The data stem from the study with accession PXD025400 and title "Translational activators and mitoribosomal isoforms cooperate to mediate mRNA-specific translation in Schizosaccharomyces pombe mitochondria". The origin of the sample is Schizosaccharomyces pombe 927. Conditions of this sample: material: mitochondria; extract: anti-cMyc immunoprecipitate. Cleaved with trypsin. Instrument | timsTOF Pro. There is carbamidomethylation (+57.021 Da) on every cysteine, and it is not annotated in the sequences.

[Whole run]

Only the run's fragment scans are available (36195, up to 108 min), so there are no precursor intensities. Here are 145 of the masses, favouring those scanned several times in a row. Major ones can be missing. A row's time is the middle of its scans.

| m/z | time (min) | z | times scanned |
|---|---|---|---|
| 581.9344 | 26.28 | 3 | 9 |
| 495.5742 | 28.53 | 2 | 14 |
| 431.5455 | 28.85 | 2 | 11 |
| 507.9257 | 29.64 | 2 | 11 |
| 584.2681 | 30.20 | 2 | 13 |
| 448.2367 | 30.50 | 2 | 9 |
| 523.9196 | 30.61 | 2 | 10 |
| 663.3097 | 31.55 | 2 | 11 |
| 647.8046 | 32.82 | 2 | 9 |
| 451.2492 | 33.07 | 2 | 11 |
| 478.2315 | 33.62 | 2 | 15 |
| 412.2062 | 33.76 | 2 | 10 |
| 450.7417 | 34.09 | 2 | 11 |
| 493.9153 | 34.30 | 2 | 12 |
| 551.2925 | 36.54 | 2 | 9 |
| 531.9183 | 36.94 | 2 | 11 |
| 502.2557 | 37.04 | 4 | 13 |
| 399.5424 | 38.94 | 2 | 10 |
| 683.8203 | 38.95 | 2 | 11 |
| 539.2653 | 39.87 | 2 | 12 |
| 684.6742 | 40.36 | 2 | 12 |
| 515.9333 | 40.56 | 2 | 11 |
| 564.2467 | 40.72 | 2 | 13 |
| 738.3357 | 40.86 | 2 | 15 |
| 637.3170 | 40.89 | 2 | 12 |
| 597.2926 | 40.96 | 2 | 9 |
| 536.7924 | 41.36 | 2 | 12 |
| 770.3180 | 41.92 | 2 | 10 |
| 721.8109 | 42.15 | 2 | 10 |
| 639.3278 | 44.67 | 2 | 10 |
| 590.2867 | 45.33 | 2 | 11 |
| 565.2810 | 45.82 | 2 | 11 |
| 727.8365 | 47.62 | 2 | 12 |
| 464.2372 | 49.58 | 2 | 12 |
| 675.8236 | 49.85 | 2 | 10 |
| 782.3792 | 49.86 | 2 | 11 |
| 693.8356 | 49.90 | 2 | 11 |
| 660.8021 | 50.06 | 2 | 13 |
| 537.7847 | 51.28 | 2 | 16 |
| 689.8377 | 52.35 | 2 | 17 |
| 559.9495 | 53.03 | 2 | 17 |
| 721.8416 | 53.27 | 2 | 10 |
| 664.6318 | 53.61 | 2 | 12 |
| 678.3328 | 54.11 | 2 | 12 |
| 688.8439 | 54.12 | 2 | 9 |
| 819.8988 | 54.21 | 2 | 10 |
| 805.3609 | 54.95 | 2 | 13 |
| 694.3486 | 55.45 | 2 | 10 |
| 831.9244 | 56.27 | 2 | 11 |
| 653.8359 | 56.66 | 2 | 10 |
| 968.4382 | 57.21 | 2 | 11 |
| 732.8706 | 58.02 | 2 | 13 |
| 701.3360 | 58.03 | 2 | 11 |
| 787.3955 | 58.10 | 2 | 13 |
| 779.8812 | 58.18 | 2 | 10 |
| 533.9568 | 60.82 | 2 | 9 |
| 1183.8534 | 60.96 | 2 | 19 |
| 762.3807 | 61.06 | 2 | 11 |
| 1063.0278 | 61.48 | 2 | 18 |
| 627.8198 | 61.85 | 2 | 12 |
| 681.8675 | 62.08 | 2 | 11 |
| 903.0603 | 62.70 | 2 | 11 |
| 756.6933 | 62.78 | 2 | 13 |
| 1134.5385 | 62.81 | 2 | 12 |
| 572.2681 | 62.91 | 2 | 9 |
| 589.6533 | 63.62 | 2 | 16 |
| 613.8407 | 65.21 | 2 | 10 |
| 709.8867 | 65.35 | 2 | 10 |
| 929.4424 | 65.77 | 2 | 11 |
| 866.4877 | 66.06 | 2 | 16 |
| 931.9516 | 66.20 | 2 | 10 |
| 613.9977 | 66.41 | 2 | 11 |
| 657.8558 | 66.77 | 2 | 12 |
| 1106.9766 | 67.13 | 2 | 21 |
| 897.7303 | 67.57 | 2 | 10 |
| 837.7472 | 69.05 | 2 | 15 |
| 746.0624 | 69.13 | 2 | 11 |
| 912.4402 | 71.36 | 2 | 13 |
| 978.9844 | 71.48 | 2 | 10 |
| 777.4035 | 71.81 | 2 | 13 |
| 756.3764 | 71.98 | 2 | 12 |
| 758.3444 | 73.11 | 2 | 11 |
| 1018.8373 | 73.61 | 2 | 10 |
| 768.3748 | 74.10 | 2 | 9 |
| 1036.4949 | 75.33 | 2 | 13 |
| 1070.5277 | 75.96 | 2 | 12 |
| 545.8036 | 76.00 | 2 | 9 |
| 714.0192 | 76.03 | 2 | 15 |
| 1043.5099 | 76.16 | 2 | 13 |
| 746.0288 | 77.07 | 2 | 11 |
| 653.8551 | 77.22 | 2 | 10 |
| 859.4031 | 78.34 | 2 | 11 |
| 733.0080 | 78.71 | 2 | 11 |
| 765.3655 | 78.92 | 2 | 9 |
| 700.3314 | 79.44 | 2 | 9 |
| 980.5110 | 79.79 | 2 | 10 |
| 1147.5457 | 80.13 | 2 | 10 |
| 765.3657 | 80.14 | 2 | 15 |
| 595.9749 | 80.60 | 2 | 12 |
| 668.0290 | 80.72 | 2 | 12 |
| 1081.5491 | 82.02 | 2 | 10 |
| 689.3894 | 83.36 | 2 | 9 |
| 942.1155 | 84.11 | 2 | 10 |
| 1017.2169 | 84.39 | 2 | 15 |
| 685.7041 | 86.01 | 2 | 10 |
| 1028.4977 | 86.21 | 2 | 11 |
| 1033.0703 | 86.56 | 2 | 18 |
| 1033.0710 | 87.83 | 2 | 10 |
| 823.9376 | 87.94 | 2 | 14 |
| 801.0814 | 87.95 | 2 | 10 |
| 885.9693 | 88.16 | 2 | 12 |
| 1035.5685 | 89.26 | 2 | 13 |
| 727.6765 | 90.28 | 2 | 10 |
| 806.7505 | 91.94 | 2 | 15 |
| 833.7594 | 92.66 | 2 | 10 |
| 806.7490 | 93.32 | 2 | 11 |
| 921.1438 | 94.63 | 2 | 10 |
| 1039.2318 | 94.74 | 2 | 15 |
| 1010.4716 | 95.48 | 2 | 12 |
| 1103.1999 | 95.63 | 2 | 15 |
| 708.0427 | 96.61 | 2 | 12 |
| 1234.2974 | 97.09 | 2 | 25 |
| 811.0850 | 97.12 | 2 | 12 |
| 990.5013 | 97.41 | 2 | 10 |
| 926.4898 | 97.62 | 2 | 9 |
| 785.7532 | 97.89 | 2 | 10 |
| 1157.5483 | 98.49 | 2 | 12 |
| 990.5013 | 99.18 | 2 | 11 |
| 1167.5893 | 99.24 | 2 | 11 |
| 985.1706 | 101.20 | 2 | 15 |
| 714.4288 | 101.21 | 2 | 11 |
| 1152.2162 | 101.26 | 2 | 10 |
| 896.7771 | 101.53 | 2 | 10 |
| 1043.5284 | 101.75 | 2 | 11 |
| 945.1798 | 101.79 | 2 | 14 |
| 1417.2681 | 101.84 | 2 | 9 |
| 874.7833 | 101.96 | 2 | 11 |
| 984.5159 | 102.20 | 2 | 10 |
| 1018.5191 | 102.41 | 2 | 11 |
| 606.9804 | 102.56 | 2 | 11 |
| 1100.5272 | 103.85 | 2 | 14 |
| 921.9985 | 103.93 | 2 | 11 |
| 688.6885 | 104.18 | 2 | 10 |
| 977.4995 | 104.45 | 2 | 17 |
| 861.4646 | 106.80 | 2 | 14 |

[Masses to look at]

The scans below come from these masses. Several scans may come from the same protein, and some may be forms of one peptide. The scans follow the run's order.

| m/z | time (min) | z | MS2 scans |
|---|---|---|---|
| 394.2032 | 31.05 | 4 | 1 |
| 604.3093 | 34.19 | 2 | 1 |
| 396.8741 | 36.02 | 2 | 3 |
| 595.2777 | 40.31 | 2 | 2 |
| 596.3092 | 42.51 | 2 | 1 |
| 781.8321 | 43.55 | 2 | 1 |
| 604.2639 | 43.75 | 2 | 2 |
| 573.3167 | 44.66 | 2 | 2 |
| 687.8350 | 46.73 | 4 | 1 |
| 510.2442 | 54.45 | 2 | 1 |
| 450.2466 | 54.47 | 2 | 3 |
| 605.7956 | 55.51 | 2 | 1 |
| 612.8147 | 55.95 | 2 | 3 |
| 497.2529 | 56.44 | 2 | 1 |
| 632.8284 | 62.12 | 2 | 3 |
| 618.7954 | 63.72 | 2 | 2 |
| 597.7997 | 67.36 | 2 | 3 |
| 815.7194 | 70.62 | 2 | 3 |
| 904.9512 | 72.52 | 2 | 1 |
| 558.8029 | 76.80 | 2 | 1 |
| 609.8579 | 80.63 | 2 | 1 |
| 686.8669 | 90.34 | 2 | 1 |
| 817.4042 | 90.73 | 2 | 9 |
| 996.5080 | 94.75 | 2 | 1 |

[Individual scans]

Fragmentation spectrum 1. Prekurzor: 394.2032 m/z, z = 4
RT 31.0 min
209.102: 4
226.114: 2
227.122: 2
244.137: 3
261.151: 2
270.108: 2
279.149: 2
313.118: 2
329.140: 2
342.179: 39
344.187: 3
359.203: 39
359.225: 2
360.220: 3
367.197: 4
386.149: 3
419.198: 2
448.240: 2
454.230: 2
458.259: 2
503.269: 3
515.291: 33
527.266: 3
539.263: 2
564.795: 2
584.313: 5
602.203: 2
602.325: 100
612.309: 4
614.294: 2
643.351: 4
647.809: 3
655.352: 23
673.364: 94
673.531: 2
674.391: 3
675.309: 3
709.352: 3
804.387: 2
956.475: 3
Match: not identified

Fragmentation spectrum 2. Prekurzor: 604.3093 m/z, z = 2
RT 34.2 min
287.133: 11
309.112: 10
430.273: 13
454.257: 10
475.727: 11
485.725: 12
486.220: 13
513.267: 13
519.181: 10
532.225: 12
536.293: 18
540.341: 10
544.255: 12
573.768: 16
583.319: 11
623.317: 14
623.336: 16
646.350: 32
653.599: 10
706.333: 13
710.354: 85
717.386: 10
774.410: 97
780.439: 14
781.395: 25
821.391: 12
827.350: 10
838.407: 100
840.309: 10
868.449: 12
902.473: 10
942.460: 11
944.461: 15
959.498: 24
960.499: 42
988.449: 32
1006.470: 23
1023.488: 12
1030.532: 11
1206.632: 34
Match: LAGQGASSTM[Oxidation]LR
Certainty: 99%
Close rivals: none
Source protein: Fumarate reductase (osm1, O13755)
Peak assignments:
536.293: y4
623.317: y5
646.350: y6-CH4SO
710.354: y6
717.386: y7-CH4SO
774.410: y8-CH4SO
781.395: y7
821.391: y8-NH3
838.407: y8
902.473: y9-CH4SO
959.498: y10-CH4SO
1006.470: y10-NH3
1023.488: y10
1030.532: y11-CH4SO

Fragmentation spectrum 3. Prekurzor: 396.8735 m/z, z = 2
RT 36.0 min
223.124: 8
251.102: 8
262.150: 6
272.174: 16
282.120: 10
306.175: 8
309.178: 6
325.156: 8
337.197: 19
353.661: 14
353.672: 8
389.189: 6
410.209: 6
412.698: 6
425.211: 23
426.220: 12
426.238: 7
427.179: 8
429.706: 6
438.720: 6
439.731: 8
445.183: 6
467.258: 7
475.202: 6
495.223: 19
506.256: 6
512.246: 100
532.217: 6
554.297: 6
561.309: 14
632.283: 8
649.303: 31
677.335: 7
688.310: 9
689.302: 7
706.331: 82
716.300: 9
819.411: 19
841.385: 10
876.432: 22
Match: not identified

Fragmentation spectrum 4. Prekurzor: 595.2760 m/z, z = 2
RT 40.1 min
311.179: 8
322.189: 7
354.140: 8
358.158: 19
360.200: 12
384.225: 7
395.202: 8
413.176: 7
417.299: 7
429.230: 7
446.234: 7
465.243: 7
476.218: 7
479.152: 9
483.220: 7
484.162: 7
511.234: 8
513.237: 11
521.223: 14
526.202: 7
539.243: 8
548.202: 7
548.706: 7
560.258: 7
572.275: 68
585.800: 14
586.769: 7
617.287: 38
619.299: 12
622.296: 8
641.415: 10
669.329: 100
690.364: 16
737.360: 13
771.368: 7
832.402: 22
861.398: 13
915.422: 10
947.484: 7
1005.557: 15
Match: LDEYPPDANR
Certainty: 90%
Close rivals: none
Source protein: GPI transamidase component PIG-T homolog (gpi16, O94380)
Peak assignments:
358.158: b3
360.200: y3
521.223: b4
572.275: y5
586.769: p-NH3^2+
669.329: y6
832.402: y7

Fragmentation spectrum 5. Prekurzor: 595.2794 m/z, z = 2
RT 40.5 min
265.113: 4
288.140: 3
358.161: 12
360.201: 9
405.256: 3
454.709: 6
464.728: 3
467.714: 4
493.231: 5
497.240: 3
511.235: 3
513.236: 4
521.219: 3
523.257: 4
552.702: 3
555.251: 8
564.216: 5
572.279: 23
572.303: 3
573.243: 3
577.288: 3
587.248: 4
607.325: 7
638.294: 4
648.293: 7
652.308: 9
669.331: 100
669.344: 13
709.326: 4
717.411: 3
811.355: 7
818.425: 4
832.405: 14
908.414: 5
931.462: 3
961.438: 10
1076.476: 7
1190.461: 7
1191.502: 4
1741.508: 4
The same precursor as scan 4 and at about the same time. Shared peaks include scan 4's b3, b4, y3, y5, y6 and y7.
Match: LDEYPPDANR
Certainty: 99%
Close rivals: none
Source protein: GPI transamidase component PIG-T homolog (gpi16, O94380)
Peak assignments:
358.161: b3
360.201: y3
493.231: a4
521.219: b4
555.251: y5-NH3
572.279: y5
652.308: y6-NH3
669.331: y6
832.405: y7
961.438: y8
1076.476: y9

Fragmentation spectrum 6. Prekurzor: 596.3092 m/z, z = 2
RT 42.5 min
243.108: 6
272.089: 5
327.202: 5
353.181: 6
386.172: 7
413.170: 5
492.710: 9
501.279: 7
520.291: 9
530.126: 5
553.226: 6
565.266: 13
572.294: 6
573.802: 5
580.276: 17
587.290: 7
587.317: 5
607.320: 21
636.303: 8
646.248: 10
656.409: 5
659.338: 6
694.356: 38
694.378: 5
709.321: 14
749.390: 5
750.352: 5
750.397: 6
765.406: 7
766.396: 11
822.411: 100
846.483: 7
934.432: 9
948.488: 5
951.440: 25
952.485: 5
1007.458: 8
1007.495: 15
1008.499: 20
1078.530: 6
Against scan 2, this peptide measures about 16.00 Da lighter. Moved by the same mass: scan 2's y4 to 520.291, y5 to 607.320, y6 to 694.356, y8 to 822.411, y10 to 1007.495.
Match: LAGQGASSTMLR
Certainty: 99%
Close rivals: none
Source protein: Fumarate reductase (osm1, O13755)
Peak assignments:
243.108: int(GQG)
353.181: b4-NH3
520.291: y4
607.320: y5
694.356: y6
822.411: y8
1007.495: y10
1078.530: y11
Another precursor seems to contribute: EIQALAPSSM[Oxidation]K (2+), giving y5 565.266, y6 636.303, y7 749.390, y9 948.488

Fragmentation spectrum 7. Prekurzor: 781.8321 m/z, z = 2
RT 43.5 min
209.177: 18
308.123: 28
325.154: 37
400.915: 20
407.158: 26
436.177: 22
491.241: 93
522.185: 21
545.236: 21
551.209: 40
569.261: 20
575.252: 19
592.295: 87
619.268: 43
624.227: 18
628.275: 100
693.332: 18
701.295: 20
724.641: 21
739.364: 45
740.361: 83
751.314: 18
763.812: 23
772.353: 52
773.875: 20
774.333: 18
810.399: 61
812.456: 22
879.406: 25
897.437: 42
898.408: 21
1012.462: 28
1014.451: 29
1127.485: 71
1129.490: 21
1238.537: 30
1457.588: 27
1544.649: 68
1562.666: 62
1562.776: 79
Match: SGYQDDSAFTNTEK
Certainty: 99%
Close rivals: none
Source protein: Mechanosensitive ion channel protein Msy2 (msy2, O14050)
Peak assignments:
308.123: b3
407.158: int(YQD)
436.177: b4
491.241: y4
522.185: int(YQDD)
551.209: b5
592.295: y5
619.268: y11-H2O^2+
628.275: y11^2+
701.295: y12-NH3^2+
739.364: y6
810.399: y7
879.406: y8-H2O
897.437: y8
1012.462: y9
1127.485: y10
1238.537: y11-NH3
1562.666: p

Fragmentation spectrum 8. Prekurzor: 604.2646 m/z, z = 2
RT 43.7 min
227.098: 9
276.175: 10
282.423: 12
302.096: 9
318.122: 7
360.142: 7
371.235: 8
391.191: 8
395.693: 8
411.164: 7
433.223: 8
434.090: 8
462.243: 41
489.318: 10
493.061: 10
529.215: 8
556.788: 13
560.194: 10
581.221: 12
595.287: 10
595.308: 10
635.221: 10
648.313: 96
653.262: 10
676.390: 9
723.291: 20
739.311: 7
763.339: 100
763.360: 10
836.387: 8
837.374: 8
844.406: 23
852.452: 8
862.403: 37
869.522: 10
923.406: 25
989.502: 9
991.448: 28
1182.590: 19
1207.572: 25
Match: ESEVDGEWTR
Certainty: 99%
Close rivals: none
Source protein: Lap-Emerin-Man domain protein 2 (lem2, Q10109)
Peak assignments:
302.096: int(DGE)
462.243: y3
648.313: y5
763.339: y6
844.406: y7-H2O
862.403: y7
991.448: y8

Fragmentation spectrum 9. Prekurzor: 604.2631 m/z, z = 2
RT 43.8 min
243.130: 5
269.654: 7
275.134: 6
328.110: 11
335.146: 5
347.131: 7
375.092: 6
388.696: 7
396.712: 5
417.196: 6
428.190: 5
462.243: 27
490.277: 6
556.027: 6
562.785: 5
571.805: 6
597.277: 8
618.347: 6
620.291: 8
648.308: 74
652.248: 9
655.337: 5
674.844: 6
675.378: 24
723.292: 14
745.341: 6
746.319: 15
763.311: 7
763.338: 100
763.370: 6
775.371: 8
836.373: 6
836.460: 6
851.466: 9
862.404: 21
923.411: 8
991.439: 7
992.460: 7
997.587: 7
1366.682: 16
Same precursor as scan 8 and at about the same time. The peaks in common include that scan's y3, y5, y6, y7 and y8.
Match: ESEVDGEWTR
Certainty: 99%
Close rivals: none
Source protein: Lap-Emerin-Man domain protein 2 (lem2, Q10109)
Peak assignments:
328.110: b3-H2O
462.243: y3
648.308: y5
745.341: y6-H2O
746.319: y6-NH3
763.338: y6
862.404: y7
991.439: y8

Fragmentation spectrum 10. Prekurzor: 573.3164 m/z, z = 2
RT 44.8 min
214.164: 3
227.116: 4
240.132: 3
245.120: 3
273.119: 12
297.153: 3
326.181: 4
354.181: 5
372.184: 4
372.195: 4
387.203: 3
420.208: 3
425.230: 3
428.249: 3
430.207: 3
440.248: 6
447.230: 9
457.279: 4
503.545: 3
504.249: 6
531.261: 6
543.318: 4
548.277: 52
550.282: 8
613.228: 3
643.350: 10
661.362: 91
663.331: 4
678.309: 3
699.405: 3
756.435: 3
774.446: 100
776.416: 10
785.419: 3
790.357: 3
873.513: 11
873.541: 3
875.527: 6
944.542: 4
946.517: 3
Match: GSGAVLLTSQGR
Certainty: 99%
Close rivals: none
Source protein: Fumarate reductase (osm1, O13755)
Peak assignments:
273.119: b4
372.184: b5
430.207: y4-NH3
447.230: y4
548.277: y5
643.350: y6-H2O
661.362: y6
699.405: b8
756.435: y7-H2O
774.446: y7
873.513: y8
944.542: y9

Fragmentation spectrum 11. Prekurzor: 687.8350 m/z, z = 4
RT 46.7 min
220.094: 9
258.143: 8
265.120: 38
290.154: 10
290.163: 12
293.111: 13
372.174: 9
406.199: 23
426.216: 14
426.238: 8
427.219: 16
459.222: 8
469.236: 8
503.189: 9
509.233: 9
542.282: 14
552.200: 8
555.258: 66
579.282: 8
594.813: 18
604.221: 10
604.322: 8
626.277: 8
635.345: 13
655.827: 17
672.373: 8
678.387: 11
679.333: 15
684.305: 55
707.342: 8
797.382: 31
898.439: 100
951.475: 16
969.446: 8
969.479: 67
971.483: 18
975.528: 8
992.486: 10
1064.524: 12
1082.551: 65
Match: unknown

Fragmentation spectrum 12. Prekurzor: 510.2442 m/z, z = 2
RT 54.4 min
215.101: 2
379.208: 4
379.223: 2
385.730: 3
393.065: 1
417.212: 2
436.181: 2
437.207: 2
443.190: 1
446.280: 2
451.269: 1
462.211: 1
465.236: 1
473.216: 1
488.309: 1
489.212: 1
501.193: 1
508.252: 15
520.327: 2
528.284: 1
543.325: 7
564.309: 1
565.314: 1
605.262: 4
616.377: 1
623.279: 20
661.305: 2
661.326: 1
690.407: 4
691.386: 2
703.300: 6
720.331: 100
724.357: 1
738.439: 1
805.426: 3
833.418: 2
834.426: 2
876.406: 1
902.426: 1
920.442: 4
Match: GEIPDEFGR
Certainty: 99%
Close rivals: none
Source protein: Fumarate reductase (osm1, O13755)
Peak assignments:
379.208: y3
417.212: y7^2+
473.216: y8-NH3^2+
508.252: y4
623.279: y5
703.300: y6-NH3
720.331: y6
833.418: y7

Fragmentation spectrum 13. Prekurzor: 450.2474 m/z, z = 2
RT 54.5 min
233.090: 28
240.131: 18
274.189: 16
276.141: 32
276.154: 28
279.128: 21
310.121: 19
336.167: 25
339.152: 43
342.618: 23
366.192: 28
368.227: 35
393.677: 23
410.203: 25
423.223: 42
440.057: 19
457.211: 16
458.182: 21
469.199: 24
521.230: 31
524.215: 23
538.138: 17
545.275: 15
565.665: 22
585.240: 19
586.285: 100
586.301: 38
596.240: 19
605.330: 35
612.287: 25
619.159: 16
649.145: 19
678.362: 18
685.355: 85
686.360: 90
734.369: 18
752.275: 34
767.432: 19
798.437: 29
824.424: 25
Match: TIVYFEK
Certainty: 99%
Close rivals: none
Source protein: GPI transamidase component PIG-T homolog (gpi16, O94380)
Peak assignments:
276.154: y2
410.203: int(VYF)
423.223: y3
586.285: y4
685.355: y5
798.437: y6

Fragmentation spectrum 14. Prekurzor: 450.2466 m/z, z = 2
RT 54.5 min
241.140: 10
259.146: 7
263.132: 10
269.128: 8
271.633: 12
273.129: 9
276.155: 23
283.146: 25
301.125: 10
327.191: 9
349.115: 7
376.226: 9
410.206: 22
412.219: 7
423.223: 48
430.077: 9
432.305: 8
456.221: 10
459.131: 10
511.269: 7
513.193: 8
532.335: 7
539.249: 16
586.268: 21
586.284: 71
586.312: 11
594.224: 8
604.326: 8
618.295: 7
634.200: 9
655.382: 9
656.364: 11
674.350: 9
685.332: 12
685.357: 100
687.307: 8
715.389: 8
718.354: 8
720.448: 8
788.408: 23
Same precursor as scan 13 and at about the same time. Recurring here: that scan's y2, y3, y4 and y5.
Match: TIVYFEK
Certainty: 99%
Close rivals: none
Source protein: GPI transamidase component PIG-T homolog (gpi16, O94380)
Peak assignments:
276.155: y2
376.226: int(IVY)
410.206: int(VYF)
423.223: y3
539.249: int(VYFE)
586.284: y4
685.357: y5

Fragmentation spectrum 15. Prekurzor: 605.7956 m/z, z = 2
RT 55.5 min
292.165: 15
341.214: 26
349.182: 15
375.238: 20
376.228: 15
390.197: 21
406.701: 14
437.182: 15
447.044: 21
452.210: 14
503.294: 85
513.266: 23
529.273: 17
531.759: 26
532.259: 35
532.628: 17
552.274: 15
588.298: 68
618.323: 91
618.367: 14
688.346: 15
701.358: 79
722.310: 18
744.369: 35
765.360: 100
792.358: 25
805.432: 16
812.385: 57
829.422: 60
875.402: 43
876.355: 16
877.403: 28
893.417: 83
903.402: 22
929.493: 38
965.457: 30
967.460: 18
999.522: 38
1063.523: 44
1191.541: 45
Match: FGLQM[Oxidation]DQLSR
Certainty: 99%
Close rivals: none
Source protein: Fumarate reductase (osm1, O13755)
Peak assignments:
375.238: y3
503.294: y4
532.259: y9^2+
618.323: y5
701.358: y6-CH4SO
765.360: y6
829.422: y7-CH4SO
875.402: y7-H2O
893.417: y7
999.522: y9-CH4SO
1063.523: y9

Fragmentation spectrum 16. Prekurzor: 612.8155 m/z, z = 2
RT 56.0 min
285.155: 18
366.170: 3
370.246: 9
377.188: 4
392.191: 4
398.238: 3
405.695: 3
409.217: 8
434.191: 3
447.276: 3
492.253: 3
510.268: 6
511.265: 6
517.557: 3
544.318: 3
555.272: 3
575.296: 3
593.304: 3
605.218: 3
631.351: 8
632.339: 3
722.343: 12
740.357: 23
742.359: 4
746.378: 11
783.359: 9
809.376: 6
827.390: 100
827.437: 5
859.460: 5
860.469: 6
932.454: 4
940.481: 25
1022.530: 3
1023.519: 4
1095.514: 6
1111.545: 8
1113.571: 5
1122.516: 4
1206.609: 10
Match: LGNLSETTSFR
Certainty: 99%
Close rivals: none
Source protein: General alpha-glucoside permease (sut1, O14091)
Peak assignments:
285.155: b3
370.246: a4
392.191: y3-NH3
398.238: b4
409.217: y3
492.253: y4-H2O
510.268: y4
593.304: y5-H2O
722.343: y6-H2O
740.357: y6
809.376: y7-H2O
827.390: y7
940.481: y8
1111.545: y10
Another precursor seems to contribute: TTYLDSLQQR (2+), giving y4 544.318, y5 631.351, y6 746.378, y7 859.460, y8 1022.530

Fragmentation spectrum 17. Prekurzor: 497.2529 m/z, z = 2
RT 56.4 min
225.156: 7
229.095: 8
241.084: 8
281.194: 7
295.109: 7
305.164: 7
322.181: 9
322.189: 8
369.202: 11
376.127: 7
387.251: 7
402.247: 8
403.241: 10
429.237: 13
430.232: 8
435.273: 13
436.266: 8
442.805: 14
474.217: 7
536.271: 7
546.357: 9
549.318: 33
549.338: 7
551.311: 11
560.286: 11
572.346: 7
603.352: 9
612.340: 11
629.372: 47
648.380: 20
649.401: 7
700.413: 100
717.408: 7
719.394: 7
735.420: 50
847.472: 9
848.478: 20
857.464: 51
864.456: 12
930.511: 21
Match: EESVNIFR
Certainty: 99%
Close rivals: none
Source protein: Lap-Emerin-Man domain protein 2 (lem2, Q10109)
Peak assignments:
241.084: b2-H2O
305.164: y2-NH3
322.189: y2
435.273: y3
549.318: y4
648.380: y5
717.408: y6-H2O
735.420: y6
864.456: y7

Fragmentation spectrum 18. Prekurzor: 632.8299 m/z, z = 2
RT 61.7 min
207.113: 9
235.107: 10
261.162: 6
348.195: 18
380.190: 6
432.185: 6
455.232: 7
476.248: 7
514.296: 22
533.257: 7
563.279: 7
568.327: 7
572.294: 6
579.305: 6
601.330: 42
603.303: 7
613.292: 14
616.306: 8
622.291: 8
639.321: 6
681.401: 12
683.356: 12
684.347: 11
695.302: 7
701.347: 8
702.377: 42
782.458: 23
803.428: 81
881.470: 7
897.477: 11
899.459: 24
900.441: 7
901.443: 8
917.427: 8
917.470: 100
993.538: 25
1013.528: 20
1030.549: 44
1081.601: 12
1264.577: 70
Match: SFINTTSPLRE
Certainty: 99%
Close rivals: none
Source protein: Lap-Emerin-Man domain protein 2 (lem2, Q10109)
Peak assignments:
207.113: a2
235.107: b2
261.162: int(FI)
348.195: b3
476.248: int(FINT)
514.296: y4
563.279: b5
601.330: y5
702.377: y6
803.428: y7
899.459: y8-H2O
900.441: y8-NH3
901.443: y8-NH3 13C
917.470: y8
1013.528: y9-NH3
1030.549: y9

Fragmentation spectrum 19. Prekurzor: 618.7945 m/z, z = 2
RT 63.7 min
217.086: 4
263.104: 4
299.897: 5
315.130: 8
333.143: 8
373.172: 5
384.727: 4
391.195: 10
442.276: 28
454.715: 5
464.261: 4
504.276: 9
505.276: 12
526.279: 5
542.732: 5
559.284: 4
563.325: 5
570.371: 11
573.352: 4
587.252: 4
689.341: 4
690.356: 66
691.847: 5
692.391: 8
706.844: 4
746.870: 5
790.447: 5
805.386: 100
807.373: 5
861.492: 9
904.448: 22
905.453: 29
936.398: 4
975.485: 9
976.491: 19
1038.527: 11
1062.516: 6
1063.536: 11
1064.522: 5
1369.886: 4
Match: SSSAVDWLSER
Certainty: 99%
Close rivals: none
Source protein: Fumarate reductase (osm1, O13755)
Peak assignments:
315.130: b4-H2O
333.143: b4
373.172: int(SAVD)
391.195: y3
504.276: y4
690.356: y5
805.386: y6
904.448: y7
975.485: y8
1062.516: y9

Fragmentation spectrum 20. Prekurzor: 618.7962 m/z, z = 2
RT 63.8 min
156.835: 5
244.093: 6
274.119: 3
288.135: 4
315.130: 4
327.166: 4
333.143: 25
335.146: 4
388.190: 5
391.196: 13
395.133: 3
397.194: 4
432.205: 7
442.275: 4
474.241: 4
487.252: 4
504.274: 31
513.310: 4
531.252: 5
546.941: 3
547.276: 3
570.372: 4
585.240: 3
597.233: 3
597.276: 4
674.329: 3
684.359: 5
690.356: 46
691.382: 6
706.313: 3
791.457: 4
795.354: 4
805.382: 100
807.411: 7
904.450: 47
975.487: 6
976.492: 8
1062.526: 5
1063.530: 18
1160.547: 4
The same precursor as scan 19 and at about the same time. Shared peaks include scan 19's b4, y3, y4, y5, y6, y7, y8 and y9.
Match: SSSAVDWLSER
Certainty: 99%
Close rivals: none
Source protein: Fumarate reductase (osm1, O13755)
Peak assignments:
244.093: b3-H2O
315.130: b4-H2O
333.143: b4
391.196: y3
432.205: b5
487.252: y4-NH3
504.274: y4
690.356: y5
805.382: y6
904.450: y7
975.487: y8
1062.526: y9

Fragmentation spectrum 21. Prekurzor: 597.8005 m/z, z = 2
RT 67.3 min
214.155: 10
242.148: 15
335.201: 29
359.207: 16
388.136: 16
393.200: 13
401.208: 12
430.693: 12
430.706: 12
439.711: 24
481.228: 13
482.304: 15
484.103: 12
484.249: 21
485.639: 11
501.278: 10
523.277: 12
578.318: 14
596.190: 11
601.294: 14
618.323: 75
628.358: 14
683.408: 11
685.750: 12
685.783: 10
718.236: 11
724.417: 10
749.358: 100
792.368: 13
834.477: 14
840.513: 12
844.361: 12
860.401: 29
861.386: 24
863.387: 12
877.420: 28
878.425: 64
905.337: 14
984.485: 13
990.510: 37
Compared with scan 15, this peptide measures about 15.99 Da lighter. The peaks in common include scan 15's y5. Shifted by that mass: that scan's y6 to 749.358, y7 to 877.420.
Match: FGLQMDQLSR
Certainty: 90%
Close rivals: none
Source protein: Fumarate reductase (osm1, O13755)
Peak assignments:
430.706: y7-NH3^2+
601.294: y5-NH3
618.323: y5
749.358: y6
860.401: y7-NH3
877.420: y7
990.510: y8

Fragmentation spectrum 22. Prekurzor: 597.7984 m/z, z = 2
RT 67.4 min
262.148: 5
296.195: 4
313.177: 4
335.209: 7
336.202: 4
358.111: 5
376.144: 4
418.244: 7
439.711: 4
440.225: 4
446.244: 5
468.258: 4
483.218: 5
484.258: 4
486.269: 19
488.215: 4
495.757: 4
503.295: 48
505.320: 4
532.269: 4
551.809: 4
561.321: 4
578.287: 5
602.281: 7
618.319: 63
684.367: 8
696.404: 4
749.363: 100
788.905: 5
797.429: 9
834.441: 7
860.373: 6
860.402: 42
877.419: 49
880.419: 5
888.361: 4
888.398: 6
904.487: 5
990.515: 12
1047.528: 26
The same precursor as scan 21 and at about the same time. Recurring here: scan 21's y5, y6, y7 and y8.
Match: FGLQMDQLSR
Certainty: 99%
Close rivals: none
Source protein: Fumarate reductase (osm1, O13755)
Peak assignments:
262.148: y2
418.244: a4
446.244: b4
486.269: y4-NH3
488.215: int(LQMD)
495.757: y8^2+
503.295: y4
618.319: y5
749.363: y6
860.402: y7-NH3
877.419: y7
990.515: y8
1047.528: y9

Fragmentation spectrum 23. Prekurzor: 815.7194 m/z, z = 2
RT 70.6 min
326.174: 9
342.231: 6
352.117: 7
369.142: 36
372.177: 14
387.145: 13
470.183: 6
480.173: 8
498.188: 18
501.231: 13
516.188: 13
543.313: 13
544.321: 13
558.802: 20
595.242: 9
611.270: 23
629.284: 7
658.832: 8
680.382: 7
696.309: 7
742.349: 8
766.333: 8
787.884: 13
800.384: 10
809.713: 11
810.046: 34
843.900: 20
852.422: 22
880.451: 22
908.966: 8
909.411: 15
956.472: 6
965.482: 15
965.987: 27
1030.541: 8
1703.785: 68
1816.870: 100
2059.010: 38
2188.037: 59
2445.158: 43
Match: unknown

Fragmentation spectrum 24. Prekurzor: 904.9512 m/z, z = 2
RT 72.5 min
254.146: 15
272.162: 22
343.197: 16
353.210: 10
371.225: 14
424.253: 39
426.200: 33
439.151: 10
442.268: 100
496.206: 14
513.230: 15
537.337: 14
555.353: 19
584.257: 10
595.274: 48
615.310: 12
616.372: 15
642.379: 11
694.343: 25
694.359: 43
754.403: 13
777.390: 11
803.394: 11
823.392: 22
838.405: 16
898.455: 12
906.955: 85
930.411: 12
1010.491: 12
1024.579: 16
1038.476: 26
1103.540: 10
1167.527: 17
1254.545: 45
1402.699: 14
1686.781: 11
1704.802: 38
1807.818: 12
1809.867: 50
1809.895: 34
Match: ASLAVLSETNEVVM[Oxidation]DSK
Certainty: 99%
Close rivals: none
Source protein: Lap-Emerin-Man domain protein 2 (lem2, Q10109)
Peak assignments:
254.146: b3-H2O
272.162: b3
343.197: b4
424.253: b5-H2O
442.268: b5
496.206: y4
537.337: b6-H2O
555.353: b6
584.257: y10^2+
595.274: y5
642.379: b7
694.343: y6
823.392: y7
1038.476: y9
1167.527: y10
1254.545: y11
1402.699: y13-CH4SO

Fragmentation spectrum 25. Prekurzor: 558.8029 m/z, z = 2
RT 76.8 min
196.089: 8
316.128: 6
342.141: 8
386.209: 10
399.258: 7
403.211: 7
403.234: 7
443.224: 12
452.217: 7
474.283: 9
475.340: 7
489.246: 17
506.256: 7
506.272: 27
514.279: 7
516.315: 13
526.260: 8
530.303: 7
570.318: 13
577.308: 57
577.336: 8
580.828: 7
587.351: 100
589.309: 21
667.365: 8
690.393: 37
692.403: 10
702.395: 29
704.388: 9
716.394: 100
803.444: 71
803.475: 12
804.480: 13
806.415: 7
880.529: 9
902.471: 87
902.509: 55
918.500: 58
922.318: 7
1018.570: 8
Match: TLWEAIVER
Certainty: 99%
Close rivals: none
Source protein: Lap-Emerin-Man domain protein 2 (lem2, Q10109)
Peak assignments:
386.209: y3-NH3
403.234: y3
443.224: y7-NH3^2+
516.315: y4
570.318: y5-NH3
587.351: y5
716.394: y6
902.471: y7
Another precursor seems to contribute: TNVTLDWIR (2+), giving y3 474.283, y4 589.309, y5 702.395, y6 803.444, y7 902.509

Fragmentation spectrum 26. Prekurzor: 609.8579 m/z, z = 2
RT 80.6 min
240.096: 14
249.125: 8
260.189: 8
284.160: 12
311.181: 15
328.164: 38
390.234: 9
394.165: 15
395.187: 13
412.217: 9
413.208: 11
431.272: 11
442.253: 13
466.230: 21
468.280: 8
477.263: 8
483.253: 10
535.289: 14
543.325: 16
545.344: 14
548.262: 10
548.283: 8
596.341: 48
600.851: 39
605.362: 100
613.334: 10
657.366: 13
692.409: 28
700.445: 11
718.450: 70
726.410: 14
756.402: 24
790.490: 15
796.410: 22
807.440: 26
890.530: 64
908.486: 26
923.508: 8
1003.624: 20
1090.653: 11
Match: QSITALPFTLK
Certainty: 99%
Close rivals: none
Source protein: General alpha-glucoside permease (sut1, O14091)
Peak assignments:
249.125: int(FT)
412.217: b4-H2O
413.208: b4-NH3
483.253: b5-H2O
596.341: b6-H2O
600.851: p-H2O^2+
605.362: y5
700.445: y6-H2O
718.450: y6
890.530: y8
1003.624: y9
1090.653: y10

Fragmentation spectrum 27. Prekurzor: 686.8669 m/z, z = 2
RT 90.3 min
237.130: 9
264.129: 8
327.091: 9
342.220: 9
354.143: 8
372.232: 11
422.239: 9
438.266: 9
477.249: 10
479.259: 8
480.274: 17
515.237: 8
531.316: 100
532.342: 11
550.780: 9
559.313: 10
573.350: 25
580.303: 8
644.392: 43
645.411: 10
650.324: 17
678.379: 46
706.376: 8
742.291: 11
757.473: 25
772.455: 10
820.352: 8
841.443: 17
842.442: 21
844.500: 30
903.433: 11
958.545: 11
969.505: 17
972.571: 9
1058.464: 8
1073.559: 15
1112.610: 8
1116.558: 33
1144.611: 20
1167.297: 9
Match: DIADNSIAWVLR
Certainty: 99%
Close rivals: none
Source protein: General alpha-glucoside permease (sut1, O14091)
Peak assignments:
573.350: y4
644.392: y5
757.473: y6
844.500: y7
958.545: y8
1073.559: y9
1144.611: y10
Another precursor seems to contribute: GSIFQYFPSLSK (2+), giving y5 531.316, y6 678.379, y7 841.443, y8 969.505

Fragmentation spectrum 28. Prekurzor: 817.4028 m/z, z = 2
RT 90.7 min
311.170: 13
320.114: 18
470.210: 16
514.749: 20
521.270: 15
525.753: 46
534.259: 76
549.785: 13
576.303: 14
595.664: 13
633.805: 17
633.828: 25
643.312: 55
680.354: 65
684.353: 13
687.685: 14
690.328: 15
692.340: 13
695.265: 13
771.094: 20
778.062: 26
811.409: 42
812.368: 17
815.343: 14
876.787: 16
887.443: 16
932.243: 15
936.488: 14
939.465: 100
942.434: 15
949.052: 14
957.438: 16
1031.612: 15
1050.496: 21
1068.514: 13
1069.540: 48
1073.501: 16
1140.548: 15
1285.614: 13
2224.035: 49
Match: no reliable match

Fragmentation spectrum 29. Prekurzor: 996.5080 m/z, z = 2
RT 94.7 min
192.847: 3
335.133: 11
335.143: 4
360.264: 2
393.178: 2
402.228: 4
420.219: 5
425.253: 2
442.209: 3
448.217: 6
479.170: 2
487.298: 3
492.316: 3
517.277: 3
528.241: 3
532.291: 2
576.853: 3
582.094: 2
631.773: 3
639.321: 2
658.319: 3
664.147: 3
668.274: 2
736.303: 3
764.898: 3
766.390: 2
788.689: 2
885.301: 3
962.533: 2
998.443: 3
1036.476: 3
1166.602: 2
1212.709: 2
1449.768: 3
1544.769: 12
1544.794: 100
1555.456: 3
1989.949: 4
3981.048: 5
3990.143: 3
Match: GYNLPPAIISVFDENNTK
Certainty: 60%
Close rivals: none
Source protein: GPI transamidase component PIG-T homolog (gpi16, O94380), if the peptide is right
Peak assignments:
335.133: b3
448.217: b4
492.316: int(PPAII)
528.241: b5-NH3
1036.476: y9-NH3
1544.794: y14

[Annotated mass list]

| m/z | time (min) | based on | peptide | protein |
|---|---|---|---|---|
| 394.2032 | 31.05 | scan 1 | unknown | - |
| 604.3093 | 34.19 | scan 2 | LAGQGASSTM[Oxidation]LR | osm1 |
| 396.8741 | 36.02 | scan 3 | unknown | - |
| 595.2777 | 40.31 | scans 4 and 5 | LDEYPPDANR | gpi16 |
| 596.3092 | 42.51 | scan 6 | LAGQGASSTMLR | osm1 |
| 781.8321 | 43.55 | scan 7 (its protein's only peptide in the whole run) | SGYQDDSAFTNTEK | msy2 (rests on one peptide) |
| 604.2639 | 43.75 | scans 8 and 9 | ESEVDGEWTR | lem2 |
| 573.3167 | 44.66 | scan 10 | GSGAVLLTSQGR | osm1 |
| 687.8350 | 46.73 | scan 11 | unknown | - |
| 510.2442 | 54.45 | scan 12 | GEIPDEFGR | osm1 |
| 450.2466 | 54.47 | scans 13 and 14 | TIVYFEK | gpi16 |
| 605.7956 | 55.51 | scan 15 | FGLQM[Oxidation]DQLSR | osm1 |
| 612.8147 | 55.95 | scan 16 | LGNLSETTSFR | sut1 |
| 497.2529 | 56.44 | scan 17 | EESVNIFR | lem2 |
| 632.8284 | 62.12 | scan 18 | SFINTTSPLRE | lem2 |
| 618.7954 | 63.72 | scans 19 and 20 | SSSAVDWLSER | osm1 |
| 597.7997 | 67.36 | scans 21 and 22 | FGLQMDQLSR | osm1 |
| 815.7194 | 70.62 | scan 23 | unknown | - |
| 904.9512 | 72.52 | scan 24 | ASLAVLSETNEVVM[Oxidation]DSK | lem2 |
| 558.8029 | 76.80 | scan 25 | TLWEAIVER | lem2 |
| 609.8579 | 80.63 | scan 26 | QSITALPFTLK | sut1 |
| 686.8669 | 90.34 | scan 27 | DIADNSIAWVLR | sut1 |
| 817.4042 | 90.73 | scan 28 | unknown | - |
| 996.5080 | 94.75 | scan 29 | GYNLPPAIISVFDENNTK (uncertain) | gpi16, if the peptide is right |

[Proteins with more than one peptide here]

- Scans 2, 6, 10, 12, 15, 19, 20, 21 and 22: 5 peptides of Fumarate reductase (osm1, O13755). These scans cover residues 128-148, 312-323, 403-411 and 490-501 of its 513 residues.
- Scans 4, 5, 13 and 14: 2 peptides of GPI transamidase component PIG-T homolog (gpi16, O94380). These scans cover residues 368-374 and 443-452 of its 545 residues. Scan 29 may belong here too.
- Scans 8, 9, 17, 18, 24 and 25: 5 peptides of Lap-Emerin-Man domain protein 2 (lem2, Q10109). These scans cover residues 414-421, 503-519, 633-641, 652-661 and 678-688 of its 688 residues.
- Scans 16, 26 and 27: 3 peptides of General alpha-glucoside permease (sut1, O14091). These scans cover residues 264-274, 382-392 and 521-532 of its 553 residues.